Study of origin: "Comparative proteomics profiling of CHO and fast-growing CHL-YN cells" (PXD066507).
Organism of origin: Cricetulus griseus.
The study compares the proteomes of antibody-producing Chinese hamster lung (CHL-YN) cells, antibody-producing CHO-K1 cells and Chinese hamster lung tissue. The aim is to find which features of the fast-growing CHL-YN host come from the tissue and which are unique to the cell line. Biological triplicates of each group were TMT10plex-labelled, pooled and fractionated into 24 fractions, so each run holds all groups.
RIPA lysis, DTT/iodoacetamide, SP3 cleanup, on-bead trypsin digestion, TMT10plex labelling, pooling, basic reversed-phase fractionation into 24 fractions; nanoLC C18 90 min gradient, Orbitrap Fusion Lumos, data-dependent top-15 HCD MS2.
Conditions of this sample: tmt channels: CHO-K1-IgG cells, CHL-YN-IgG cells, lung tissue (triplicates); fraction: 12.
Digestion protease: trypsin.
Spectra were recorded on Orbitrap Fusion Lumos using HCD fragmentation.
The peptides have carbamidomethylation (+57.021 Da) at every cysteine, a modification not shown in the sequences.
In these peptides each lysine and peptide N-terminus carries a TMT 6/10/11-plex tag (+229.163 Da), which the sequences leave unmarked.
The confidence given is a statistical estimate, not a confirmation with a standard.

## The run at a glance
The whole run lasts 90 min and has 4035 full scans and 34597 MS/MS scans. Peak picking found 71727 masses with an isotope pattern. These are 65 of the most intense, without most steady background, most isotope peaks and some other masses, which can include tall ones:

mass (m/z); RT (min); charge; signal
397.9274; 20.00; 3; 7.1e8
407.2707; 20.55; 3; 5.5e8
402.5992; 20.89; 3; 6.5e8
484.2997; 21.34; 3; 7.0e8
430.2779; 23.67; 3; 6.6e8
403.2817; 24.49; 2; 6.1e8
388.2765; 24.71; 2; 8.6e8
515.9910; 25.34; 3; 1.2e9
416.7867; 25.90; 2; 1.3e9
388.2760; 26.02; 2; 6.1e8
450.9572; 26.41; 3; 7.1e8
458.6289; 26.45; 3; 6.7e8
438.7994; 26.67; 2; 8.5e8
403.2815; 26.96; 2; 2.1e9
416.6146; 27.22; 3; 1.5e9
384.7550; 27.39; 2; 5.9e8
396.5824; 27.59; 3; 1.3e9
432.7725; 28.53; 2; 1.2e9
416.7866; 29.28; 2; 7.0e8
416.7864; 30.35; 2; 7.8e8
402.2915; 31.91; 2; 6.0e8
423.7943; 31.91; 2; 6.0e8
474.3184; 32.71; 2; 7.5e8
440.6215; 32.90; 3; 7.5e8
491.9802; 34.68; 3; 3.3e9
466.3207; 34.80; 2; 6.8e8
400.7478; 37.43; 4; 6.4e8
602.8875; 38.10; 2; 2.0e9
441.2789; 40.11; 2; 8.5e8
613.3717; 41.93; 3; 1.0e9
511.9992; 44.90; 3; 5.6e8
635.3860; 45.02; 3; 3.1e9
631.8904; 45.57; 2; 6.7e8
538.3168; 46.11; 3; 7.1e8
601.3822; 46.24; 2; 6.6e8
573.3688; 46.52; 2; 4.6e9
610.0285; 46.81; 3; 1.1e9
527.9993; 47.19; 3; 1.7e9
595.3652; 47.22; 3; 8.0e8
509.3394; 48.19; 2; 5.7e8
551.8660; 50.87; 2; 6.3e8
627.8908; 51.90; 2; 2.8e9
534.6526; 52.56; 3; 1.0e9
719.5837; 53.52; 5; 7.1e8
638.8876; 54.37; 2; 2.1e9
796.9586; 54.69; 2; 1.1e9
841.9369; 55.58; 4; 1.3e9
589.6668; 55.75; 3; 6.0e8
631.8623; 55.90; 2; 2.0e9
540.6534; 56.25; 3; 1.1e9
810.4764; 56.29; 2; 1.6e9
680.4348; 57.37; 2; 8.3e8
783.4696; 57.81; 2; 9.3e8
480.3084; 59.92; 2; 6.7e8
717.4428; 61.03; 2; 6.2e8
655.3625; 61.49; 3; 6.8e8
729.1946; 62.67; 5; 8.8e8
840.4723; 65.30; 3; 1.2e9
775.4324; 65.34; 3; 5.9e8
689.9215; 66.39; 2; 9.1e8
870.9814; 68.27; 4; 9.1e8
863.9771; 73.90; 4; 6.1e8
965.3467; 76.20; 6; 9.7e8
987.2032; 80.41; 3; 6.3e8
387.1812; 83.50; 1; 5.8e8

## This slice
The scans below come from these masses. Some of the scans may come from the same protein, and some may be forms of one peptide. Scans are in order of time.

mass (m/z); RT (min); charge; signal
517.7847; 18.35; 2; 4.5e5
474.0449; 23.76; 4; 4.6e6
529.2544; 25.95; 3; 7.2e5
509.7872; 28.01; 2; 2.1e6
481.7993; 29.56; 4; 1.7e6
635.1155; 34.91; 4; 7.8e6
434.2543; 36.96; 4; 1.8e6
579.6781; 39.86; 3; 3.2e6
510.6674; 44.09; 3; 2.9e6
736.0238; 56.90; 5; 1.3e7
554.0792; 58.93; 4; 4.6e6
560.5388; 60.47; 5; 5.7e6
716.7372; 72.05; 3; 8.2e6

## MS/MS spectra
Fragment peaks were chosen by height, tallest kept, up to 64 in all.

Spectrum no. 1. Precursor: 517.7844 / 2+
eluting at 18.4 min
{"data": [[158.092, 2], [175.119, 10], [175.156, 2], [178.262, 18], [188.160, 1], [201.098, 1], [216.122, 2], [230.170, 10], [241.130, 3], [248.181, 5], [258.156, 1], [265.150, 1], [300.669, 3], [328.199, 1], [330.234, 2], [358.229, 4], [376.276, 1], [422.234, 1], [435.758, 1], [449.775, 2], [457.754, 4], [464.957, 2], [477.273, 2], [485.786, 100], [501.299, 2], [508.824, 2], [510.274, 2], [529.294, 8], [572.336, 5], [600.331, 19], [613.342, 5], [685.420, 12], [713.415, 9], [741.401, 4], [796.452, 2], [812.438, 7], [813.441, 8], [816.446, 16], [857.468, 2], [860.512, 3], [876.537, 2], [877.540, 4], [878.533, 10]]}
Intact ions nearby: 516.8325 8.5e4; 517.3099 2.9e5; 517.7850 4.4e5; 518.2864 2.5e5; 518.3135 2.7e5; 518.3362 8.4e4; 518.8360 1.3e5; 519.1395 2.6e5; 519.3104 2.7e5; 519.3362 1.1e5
Annotated peaks: y1 175.119; b1 358.229; b3 529.294; b4 600.331; b5 713.415; y1-NH3 158.092; y2-CH4SO 258.156; y6-CH4SO 613.342; b6-CH4SO 796.452; a1 330.234; a3 501.299; a4 572.336; a5 685.420; precursor-CH4SO++ 485.786; tag ion 230.170
Candidates:
  QGNAIM[Oxidation]R: firm
From: Nuclear pore complex protein (Nup107, G3GY25)

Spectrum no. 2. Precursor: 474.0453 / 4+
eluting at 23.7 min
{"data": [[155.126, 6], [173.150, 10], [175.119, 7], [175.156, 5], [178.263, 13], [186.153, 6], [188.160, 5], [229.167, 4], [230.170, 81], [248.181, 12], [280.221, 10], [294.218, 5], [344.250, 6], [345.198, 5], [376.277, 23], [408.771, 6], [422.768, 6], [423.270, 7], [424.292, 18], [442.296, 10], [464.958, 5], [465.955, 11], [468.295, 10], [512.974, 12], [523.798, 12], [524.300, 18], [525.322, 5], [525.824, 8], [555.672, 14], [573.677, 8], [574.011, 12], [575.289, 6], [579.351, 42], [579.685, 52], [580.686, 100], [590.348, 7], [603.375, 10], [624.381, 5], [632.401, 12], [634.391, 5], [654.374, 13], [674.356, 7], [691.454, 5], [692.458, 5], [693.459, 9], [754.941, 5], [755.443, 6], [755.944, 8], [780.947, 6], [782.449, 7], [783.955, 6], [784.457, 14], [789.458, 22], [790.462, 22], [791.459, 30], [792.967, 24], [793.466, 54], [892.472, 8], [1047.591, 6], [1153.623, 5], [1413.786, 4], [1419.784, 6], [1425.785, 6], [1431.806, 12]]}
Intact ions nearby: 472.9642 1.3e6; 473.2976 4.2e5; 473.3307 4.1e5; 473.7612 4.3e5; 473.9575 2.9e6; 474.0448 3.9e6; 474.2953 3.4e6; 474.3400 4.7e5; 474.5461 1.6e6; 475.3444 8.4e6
Annotated peaks: y1 376.277; y3++ 424.292; y5++ 525.322; b1++ 294.218; b4++ 422.768; b6++ 523.798; tag ion 230.170
Candidates:
  KGAESDNKK: good
From: DNA topoisomerase 1 (TOP1, Q07050)

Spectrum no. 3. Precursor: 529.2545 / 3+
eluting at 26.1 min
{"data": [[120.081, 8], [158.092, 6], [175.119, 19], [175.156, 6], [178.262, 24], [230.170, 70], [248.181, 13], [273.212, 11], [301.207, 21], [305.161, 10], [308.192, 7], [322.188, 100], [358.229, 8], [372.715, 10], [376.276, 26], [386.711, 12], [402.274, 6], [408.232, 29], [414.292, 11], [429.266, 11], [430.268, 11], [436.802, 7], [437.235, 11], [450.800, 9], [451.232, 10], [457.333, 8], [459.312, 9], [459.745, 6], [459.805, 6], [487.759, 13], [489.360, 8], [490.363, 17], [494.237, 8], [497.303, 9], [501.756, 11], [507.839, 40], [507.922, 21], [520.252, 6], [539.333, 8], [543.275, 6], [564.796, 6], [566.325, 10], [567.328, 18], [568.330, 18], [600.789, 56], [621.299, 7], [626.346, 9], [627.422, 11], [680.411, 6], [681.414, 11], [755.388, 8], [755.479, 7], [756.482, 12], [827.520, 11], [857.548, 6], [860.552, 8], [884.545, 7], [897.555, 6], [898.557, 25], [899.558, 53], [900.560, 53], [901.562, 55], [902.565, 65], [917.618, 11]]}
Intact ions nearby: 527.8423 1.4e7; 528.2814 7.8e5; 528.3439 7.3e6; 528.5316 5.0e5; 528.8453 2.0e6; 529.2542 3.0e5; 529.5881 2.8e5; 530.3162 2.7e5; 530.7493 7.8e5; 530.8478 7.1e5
Annotated peaks: y1 175.119; y2 322.188; b4++ 386.711; b5++ 451.232; b6++ 501.756; y1-NH3 158.092; y2-NH3 305.161; y4-CH4SO 520.252; y5-CH4SO 621.299; b2-NH3 497.303; b3-NH3 626.346; b4-NH3 755.388; precursor-CH4SO+++ 507.922; immonium F 120.081; tag ion 230.170
Candidates:
  RQEEETM[Oxidation]DFR: firm
From: RAC-alpha serine/threonine-protein kinase (Akt1, A0A9J7GY39)

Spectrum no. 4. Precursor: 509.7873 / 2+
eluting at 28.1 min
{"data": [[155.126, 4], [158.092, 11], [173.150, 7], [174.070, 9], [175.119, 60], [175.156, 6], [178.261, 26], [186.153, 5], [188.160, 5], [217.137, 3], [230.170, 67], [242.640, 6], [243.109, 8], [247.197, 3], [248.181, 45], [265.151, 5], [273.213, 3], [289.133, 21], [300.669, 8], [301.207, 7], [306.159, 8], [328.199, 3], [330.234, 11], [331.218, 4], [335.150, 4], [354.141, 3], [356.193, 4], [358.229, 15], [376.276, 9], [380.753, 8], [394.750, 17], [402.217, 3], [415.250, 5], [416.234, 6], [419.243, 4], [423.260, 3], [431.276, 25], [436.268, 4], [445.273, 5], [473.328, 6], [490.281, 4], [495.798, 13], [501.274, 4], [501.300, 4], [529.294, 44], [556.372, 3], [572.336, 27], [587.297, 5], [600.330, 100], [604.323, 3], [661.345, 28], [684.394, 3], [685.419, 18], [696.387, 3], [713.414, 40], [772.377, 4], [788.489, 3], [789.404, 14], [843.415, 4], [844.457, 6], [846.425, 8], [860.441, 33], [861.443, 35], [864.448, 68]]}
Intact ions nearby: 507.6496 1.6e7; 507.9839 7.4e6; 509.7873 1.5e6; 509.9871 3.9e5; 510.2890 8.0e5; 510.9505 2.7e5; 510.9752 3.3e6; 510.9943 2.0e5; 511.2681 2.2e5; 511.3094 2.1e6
Compared with scan 1, this peptide measures about 15.99 Da lighter. Recurring here: that scan's b1, b3, b4, b5 and y1.
Annotated peaks: y1 175.119; y2 306.159; y3 419.243; y4 490.281; y5 604.323; y6 661.345; b1 358.229; b2 415.250; b3 529.294; b4 600.330; b5 713.414; b6 844.457; y1-NH3 158.092; y2-NH3 289.133; y3-NH3 402.217; y5-NH3 587.297; b5-NH3 696.387; a1 330.234; a3 501.300; a4 572.336; a5 685.419; precursor-NH3++ 501.274; GNA internal 243.109; GNAI internal 356.193; tag ion 230.170
Candidates:
  QGNAIMR: firm
From: Nuclear pore complex protein (Nup107, G3GY25)

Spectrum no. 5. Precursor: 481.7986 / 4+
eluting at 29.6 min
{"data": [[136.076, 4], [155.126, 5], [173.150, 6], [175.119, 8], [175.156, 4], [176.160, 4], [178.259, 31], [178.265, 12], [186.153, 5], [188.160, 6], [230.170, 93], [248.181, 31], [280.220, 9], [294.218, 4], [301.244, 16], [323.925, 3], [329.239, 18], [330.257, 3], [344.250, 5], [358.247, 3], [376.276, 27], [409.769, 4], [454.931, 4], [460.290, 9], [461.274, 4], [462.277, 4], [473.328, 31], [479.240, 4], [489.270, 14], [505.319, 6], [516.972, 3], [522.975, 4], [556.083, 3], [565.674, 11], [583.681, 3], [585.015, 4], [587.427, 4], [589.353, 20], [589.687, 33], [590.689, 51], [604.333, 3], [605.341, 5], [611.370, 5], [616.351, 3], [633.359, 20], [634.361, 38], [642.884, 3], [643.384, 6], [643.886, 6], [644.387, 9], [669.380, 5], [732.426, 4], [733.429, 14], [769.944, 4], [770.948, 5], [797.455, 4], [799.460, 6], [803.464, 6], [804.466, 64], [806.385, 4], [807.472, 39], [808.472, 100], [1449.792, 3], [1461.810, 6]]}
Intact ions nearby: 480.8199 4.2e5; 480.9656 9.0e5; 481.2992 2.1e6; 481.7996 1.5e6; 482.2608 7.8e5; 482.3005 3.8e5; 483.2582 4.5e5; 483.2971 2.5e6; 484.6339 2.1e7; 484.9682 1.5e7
Annotated peaks: y1 376.276; y2 505.319; y3 634.361; y7++ 669.380; b1 587.427; b1++ 294.218; b2++ 358.247; b7+++ 516.972; y3-H2O 616.351; tag ion 230.170
Candidates:
  KQMSKEEK: good
From: DNA topoisomerase 1 (TOP1, Q07050)

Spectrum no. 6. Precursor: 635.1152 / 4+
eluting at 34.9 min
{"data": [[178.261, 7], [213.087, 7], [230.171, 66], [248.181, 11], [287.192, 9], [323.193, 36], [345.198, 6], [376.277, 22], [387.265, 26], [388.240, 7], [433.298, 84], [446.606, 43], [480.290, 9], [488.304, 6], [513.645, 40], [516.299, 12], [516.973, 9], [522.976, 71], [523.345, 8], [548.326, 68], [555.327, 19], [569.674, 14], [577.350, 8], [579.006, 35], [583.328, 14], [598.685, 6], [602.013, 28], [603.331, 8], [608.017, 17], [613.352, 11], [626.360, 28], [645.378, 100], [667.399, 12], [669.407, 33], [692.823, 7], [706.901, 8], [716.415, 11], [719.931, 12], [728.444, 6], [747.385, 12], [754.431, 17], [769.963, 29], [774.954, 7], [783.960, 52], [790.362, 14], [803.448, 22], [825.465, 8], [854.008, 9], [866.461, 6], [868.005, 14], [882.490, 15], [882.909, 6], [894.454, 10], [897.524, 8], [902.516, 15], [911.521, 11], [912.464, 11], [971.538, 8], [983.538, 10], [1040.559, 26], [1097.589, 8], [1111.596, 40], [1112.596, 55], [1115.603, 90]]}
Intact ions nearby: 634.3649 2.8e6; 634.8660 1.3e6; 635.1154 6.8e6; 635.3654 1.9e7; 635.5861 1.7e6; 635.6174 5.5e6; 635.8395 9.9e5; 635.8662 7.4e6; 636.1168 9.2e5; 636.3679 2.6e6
Annotated peaks: y1 376.277; y2 433.298; y3 548.326; y4 645.378; y4++ 323.193; y5 716.415; y6 803.448; y8 971.538; b1 345.198; b5++ 669.407; b5+++ 446.606; b6++ 719.931; b6+++ 480.290; b7++ 783.960; b7+++ 522.976; b8+++ 555.327; b9++ 868.005; b9+++ 579.006; b10++ 911.521; b10+++ 608.017; b7-H2O++ 774.954; b10-H2O++ 902.516; PD internal 213.087; tag ion 230.171
Candidates:
  DKYKDTQPASAPDGK: firm
From: RNA-binding protein 28 (Rbm28, A0A3L7IIC6)

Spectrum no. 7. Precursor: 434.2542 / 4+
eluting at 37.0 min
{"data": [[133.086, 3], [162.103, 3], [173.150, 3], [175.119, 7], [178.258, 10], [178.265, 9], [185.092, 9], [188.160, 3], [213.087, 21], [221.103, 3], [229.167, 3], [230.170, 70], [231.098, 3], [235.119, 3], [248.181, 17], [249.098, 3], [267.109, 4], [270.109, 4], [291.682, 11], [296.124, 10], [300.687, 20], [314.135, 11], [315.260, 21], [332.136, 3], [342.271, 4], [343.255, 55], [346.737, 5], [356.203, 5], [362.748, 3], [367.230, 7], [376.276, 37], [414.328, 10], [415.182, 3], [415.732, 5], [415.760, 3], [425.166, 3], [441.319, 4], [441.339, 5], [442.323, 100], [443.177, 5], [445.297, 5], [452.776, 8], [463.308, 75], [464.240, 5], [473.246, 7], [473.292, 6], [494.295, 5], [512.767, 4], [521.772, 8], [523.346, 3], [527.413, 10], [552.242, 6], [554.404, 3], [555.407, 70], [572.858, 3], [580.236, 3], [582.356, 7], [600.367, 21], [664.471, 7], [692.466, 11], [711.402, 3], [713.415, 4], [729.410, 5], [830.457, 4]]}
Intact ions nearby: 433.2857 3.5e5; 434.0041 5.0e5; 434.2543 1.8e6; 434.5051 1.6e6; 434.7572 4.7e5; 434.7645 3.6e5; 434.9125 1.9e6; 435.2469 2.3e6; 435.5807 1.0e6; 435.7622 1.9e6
Annotated peaks: y1 376.276; y2 463.308; y3 600.367; y3++ 300.687; y4 729.410; y5 830.457; y5++ 415.732; y6++ 473.246; y7++ 521.772; b1 343.255; b2 442.323; b3 555.407; b4 692.466; b4++ 346.737; b6++ 452.776; y2-H2O 445.297; y3-H2O 582.356; y3-H2O++ 291.682; y4-H2O 711.402; y4-H2O++ 356.203; y6-H2O++ 464.240; y7-H2O++ 512.767; b7-H2O++ 494.295; a1 315.260; a2 414.328; a3 527.413; a4 664.471; PD-CO internal 185.092; PD internal 213.087; TE internal 231.098; HP internal 235.119; EH-H2O internal 249.098; EH internal 267.109; PDT-H2O internal 296.124; PDT internal 314.135; PDTE internal 443.177; PDTEH internal 580.236; tag ion 230.170
Candidates:
  IVLHPDTEHSK: firm
From: RNA-binding protein 28 (Rbm28, A0A3L7IIC6)

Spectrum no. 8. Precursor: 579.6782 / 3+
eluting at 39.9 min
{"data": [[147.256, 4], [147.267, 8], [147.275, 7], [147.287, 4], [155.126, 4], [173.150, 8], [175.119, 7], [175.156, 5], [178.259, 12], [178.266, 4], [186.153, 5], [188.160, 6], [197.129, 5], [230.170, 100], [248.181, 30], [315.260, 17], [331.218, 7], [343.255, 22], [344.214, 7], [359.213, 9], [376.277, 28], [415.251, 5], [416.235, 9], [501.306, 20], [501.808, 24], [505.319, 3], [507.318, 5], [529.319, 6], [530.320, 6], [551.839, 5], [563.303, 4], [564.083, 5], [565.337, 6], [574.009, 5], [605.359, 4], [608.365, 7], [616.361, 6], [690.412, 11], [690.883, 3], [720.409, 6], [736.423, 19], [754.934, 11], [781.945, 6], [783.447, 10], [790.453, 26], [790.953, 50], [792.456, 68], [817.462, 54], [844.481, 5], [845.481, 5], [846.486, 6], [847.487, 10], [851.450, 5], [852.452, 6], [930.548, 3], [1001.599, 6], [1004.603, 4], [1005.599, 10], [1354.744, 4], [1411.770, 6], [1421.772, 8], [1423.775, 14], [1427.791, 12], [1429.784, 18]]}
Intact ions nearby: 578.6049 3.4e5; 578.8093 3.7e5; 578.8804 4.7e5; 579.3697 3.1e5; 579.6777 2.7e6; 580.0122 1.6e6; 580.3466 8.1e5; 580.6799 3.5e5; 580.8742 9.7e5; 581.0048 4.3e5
Annotated peaks: y1 376.277; y2 507.318; y3 608.365; y5 736.423; y6 851.450; b1 359.213; b2 416.235; b3 529.319; b5 1001.599; b5++ 501.306; b7++ 565.337; a1 331.218; tag ion 230.170; b5++ iso1 501.808
Candidates:
  EGIKDGATMK: firm
From: RAC-alpha serine/threonine-protein kinase (Akt1, A0A9J7GY39)

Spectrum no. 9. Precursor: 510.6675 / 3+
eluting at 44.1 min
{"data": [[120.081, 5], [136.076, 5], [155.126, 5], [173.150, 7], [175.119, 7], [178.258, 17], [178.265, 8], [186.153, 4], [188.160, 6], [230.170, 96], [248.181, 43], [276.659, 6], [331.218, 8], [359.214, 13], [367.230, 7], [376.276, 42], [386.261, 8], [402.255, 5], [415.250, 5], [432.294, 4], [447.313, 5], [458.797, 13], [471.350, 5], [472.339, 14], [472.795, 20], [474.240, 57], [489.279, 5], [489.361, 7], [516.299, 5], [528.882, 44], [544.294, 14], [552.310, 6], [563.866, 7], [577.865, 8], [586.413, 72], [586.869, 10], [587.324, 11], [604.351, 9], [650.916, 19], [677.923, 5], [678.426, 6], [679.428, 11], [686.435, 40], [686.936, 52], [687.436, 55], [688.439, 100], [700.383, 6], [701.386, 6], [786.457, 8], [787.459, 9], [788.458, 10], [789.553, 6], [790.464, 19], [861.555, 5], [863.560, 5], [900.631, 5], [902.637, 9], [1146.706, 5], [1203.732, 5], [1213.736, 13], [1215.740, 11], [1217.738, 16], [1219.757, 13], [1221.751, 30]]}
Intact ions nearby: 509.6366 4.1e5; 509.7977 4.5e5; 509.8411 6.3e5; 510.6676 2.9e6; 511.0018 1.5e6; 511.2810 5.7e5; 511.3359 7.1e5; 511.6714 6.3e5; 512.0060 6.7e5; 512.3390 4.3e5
Annotated peaks: y1 376.276; y2 489.361; y3 586.413; y4++ 472.339; y5++ 528.882; b1 359.214; b2 474.240; b3 587.324; b4++ 472.795; b6++ 577.865; y2-H2O 471.350; a1 331.218; tag ion 230.170
Candidates:
  EDIKPLK: firm
From: DNA topoisomerase 1 (TOP1, Q07050)

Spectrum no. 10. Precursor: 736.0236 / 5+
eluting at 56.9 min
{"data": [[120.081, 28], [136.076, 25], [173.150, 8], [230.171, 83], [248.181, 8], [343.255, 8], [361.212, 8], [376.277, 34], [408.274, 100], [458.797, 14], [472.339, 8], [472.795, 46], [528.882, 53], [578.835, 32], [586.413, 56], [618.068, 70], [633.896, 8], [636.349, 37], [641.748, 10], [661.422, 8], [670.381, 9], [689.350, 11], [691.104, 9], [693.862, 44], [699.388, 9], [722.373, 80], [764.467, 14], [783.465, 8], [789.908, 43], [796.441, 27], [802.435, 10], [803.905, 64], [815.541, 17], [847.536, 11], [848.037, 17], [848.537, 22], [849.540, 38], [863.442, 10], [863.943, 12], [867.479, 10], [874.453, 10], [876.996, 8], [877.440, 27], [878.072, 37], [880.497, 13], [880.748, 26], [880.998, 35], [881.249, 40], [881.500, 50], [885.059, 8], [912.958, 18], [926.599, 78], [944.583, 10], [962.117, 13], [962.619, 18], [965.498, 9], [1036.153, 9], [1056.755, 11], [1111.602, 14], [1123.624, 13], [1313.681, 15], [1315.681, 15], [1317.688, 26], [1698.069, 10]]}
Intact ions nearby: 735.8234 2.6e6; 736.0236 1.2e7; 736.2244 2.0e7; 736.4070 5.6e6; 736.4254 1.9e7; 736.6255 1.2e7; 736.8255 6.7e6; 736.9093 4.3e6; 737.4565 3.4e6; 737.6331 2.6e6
Compared with scan 9, this peptide measures about 2146.10 Da heavier. Recurring here: that scan's y1, y3, y4++ and y5++.
Annotated peaks: y1 376.277; y3 586.413; y4++ 472.339; y5 1056.755; y5++ 528.882; y9++ 878.072; y10++ 926.599; y10+++ 618.068; y11++ 962.117; y11+++ 641.748; b1 343.255; b3 815.541; b3++ 408.274; b4 944.583; b4++ 472.795; b6++ 578.835; b7++ 636.349; b8++ 693.862; b9++ 722.373; b10++ 803.905; b11++ 877.440; b12++ 912.958; KDEP internal 699.388; PPKED internal 796.441; immonium F 120.081; immonium Y 136.076; tag ion 230.171; y11++ iso1 962.619
Candidates:
  IKDEPDDDGYFAPPKEDIKPLK: firm
From: DNA topoisomerase 1 (TOP1, Q07050)
Probable co-eluting peptide: MAQELYMK/2 at m/z 736.41, with y3 670.381; b4 689.350; y4 783.465; b5 802.435; b6 965.498; y7 1111.602

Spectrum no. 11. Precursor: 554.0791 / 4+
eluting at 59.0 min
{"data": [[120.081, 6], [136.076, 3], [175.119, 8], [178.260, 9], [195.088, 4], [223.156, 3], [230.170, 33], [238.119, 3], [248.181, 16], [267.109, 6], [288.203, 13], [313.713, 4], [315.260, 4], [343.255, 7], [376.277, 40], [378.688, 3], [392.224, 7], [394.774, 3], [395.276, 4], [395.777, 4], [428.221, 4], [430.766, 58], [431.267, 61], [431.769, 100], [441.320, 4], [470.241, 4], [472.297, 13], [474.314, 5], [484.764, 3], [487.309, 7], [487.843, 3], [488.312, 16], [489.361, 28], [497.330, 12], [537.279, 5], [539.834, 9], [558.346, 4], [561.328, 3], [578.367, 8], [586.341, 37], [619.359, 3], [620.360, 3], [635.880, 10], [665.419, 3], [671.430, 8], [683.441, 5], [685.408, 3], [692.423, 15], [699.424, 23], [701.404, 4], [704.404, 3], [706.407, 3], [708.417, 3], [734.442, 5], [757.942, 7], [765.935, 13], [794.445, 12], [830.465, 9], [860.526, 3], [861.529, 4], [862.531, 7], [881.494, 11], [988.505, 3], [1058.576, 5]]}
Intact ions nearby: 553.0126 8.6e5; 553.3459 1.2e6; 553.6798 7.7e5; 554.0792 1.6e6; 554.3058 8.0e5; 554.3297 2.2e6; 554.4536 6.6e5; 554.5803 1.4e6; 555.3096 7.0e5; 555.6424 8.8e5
Annotated peaks: y1 376.277; y2 489.361; y3++ 313.713; y4 683.441; y6++ 578.367; y7++ 635.880; y8++ 692.423; y9++ 757.942; b1 343.255; b2 472.297; b3 586.341; b4 699.424; b5 830.465; b7 1058.576; b8++ 708.417; b9++ 765.935; b10++ 794.445; a1 315.260; a3 558.346; a4 671.430; LDKD internal 701.404; tag ion 230.170
Candidates:
  LENLMLDKDGHIK: firm
From: RAC-alpha serine/threonine-protein kinase (Akt1, A0A9J7GY39)

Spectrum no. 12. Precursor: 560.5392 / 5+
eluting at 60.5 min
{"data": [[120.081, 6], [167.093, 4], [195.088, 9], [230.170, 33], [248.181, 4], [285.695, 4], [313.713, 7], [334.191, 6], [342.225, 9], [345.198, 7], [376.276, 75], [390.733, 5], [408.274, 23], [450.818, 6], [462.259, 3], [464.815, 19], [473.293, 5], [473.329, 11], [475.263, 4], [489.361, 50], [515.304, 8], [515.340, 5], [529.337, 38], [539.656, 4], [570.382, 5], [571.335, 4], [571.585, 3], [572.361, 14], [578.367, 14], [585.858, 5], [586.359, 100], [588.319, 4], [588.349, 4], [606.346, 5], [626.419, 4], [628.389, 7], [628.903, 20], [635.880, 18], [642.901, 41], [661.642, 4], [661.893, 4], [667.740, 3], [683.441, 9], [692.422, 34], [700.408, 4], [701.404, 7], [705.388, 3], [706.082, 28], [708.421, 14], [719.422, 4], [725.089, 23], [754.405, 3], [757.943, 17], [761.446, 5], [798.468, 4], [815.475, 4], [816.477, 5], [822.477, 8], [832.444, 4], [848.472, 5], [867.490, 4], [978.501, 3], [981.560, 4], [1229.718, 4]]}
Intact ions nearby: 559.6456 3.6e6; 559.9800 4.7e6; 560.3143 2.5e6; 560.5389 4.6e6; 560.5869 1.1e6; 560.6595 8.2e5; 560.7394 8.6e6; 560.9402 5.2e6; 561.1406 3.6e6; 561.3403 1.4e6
Relative to scan 11, this peptide measures about 585.37 Da heavier. Recurring here: that scan's y1, y2, y3++, y4, y6++, y7++, y8++ and y9++.
Annotated peaks: y1 376.276; y2 489.361; y3 626.419; y3++ 313.713; y4 683.441; y4++ 342.225; y5 798.468; y6++ 578.367; y7++ 635.880; y8++ 692.422; y9++ 757.943; b1 345.198; b3++ 408.274; b4++ 464.815; b5++ 529.337; b6++ 586.359; b7++ 642.901; b8++ 708.421; b10++ 822.477; b11+++ 667.740; b12+++ 706.082; b13+++ 725.089; y5-H2O++ 390.733; GH-CO internal 167.093; GH internal 195.088; DK internal 473.293; DKD internal 588.319; LDKD internal 701.404; tag ion 230.170
Candidates:
  DLKLENLMLDKDGHIK: fair
  DIKLENLMLDKDGHIK: speculative
From: RAC-alpha serine/threonine-protein kinase (Akt1, A0A9J7GY39)

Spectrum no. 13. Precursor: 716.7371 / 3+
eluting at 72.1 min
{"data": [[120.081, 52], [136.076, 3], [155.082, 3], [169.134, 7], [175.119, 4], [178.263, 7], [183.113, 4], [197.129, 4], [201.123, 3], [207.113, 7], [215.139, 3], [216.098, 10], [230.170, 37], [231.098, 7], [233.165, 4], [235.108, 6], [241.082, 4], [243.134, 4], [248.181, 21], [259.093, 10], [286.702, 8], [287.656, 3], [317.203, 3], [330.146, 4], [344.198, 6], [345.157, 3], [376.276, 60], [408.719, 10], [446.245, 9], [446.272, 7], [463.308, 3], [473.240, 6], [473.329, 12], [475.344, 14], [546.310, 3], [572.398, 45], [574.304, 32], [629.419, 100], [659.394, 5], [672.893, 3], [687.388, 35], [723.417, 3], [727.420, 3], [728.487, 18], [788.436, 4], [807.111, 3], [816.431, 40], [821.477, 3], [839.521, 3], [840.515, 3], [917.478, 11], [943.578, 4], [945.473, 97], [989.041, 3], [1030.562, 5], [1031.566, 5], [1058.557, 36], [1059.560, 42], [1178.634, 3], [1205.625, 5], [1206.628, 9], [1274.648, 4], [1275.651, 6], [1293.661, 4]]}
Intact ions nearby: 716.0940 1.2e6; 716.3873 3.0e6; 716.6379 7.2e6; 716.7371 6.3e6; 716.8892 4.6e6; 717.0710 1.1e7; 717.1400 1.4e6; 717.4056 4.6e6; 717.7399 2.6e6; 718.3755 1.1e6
Annotated peaks: y1 376.276; y2 475.344; y3 572.398; y3++ 286.702; y4 629.419; y5 728.487; y7 943.578; b1 317.203; b2 446.245; b3 574.304; b4 687.388; b5 816.431; b6 945.473; b7 1058.557; b8 1205.625; y6-NH3 839.521; b9-H2O 1274.648; a3 546.310; a4 659.394; a5 788.436; a6 917.478; a7 1030.562; GP internal 155.082; PV-CO internal 169.134; PV internal 197.129; FS-CO internal 207.113; LE-CO internal 215.139; SQ internal 216.098; EE-CO internal 231.098; FS internal 235.108; EE-H2O internal 241.082; LE internal 243.134; EE internal 259.093; immonium F 120.081; tag ion 230.170; a7 iso1 1031.566; b7 iso1 1059.560; b9-H2O iso1 1275.651
Candidates:
  SEQLEELFSQVGPVK: firm
From: RNA-binding protein 28 (Rbm28, A0A3L7IIC6)

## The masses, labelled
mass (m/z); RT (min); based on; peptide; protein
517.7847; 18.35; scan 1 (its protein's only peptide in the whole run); QGNAIM[Oxidation]R; Nup107 (rests on one peptide)
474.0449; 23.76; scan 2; KGAESDNKK; TOP1
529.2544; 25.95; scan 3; RQEEETM[Oxidation]DFR; Akt1
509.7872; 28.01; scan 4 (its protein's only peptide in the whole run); QGNAIMR; Nup107 (rests on one peptide)
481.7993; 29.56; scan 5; KQMSKEEK; TOP1
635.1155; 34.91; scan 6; DKYKDTQPASAPDGK; Rbm28
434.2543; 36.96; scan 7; IVLHPDTEHSK; Rbm28
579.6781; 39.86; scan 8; EGIKDGATMK; Akt1
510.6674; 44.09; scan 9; EDIKPLK; TOP1
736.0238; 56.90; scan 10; IKDEPDDDGYFAPPKEDIKPLK; TOP1
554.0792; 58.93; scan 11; LENLMLDKDGHIK; Akt1
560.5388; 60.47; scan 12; DLKLENLMLDKDGHIK (I or L uncertain); Akt1
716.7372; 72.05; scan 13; SEQLEELFSQVGPVK; Rbm28

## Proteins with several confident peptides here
- Scans 2, 5, 9 and 10: 4 peptides of DNA topoisomerase 1 (TOP1, Q07050). These scans cover residues 118-139, 186-194 and 319-326 of its 767 residues.
- Scans 3, 8, 11 and 12: 4 peptides of RAC-alpha serine/threonine-protein kinase (Akt1, A0A9J7GY39). These scans cover residues 120-129, 282-297 and 306-315 of its 488 residues.
- Scans 6, 7 and 13: 3 peptides of RNA-binding protein 28 (Rbm28, A0A3L7IIC6). These scans cover residues 17-31, 193-207 and 387-397 of its 779 residues.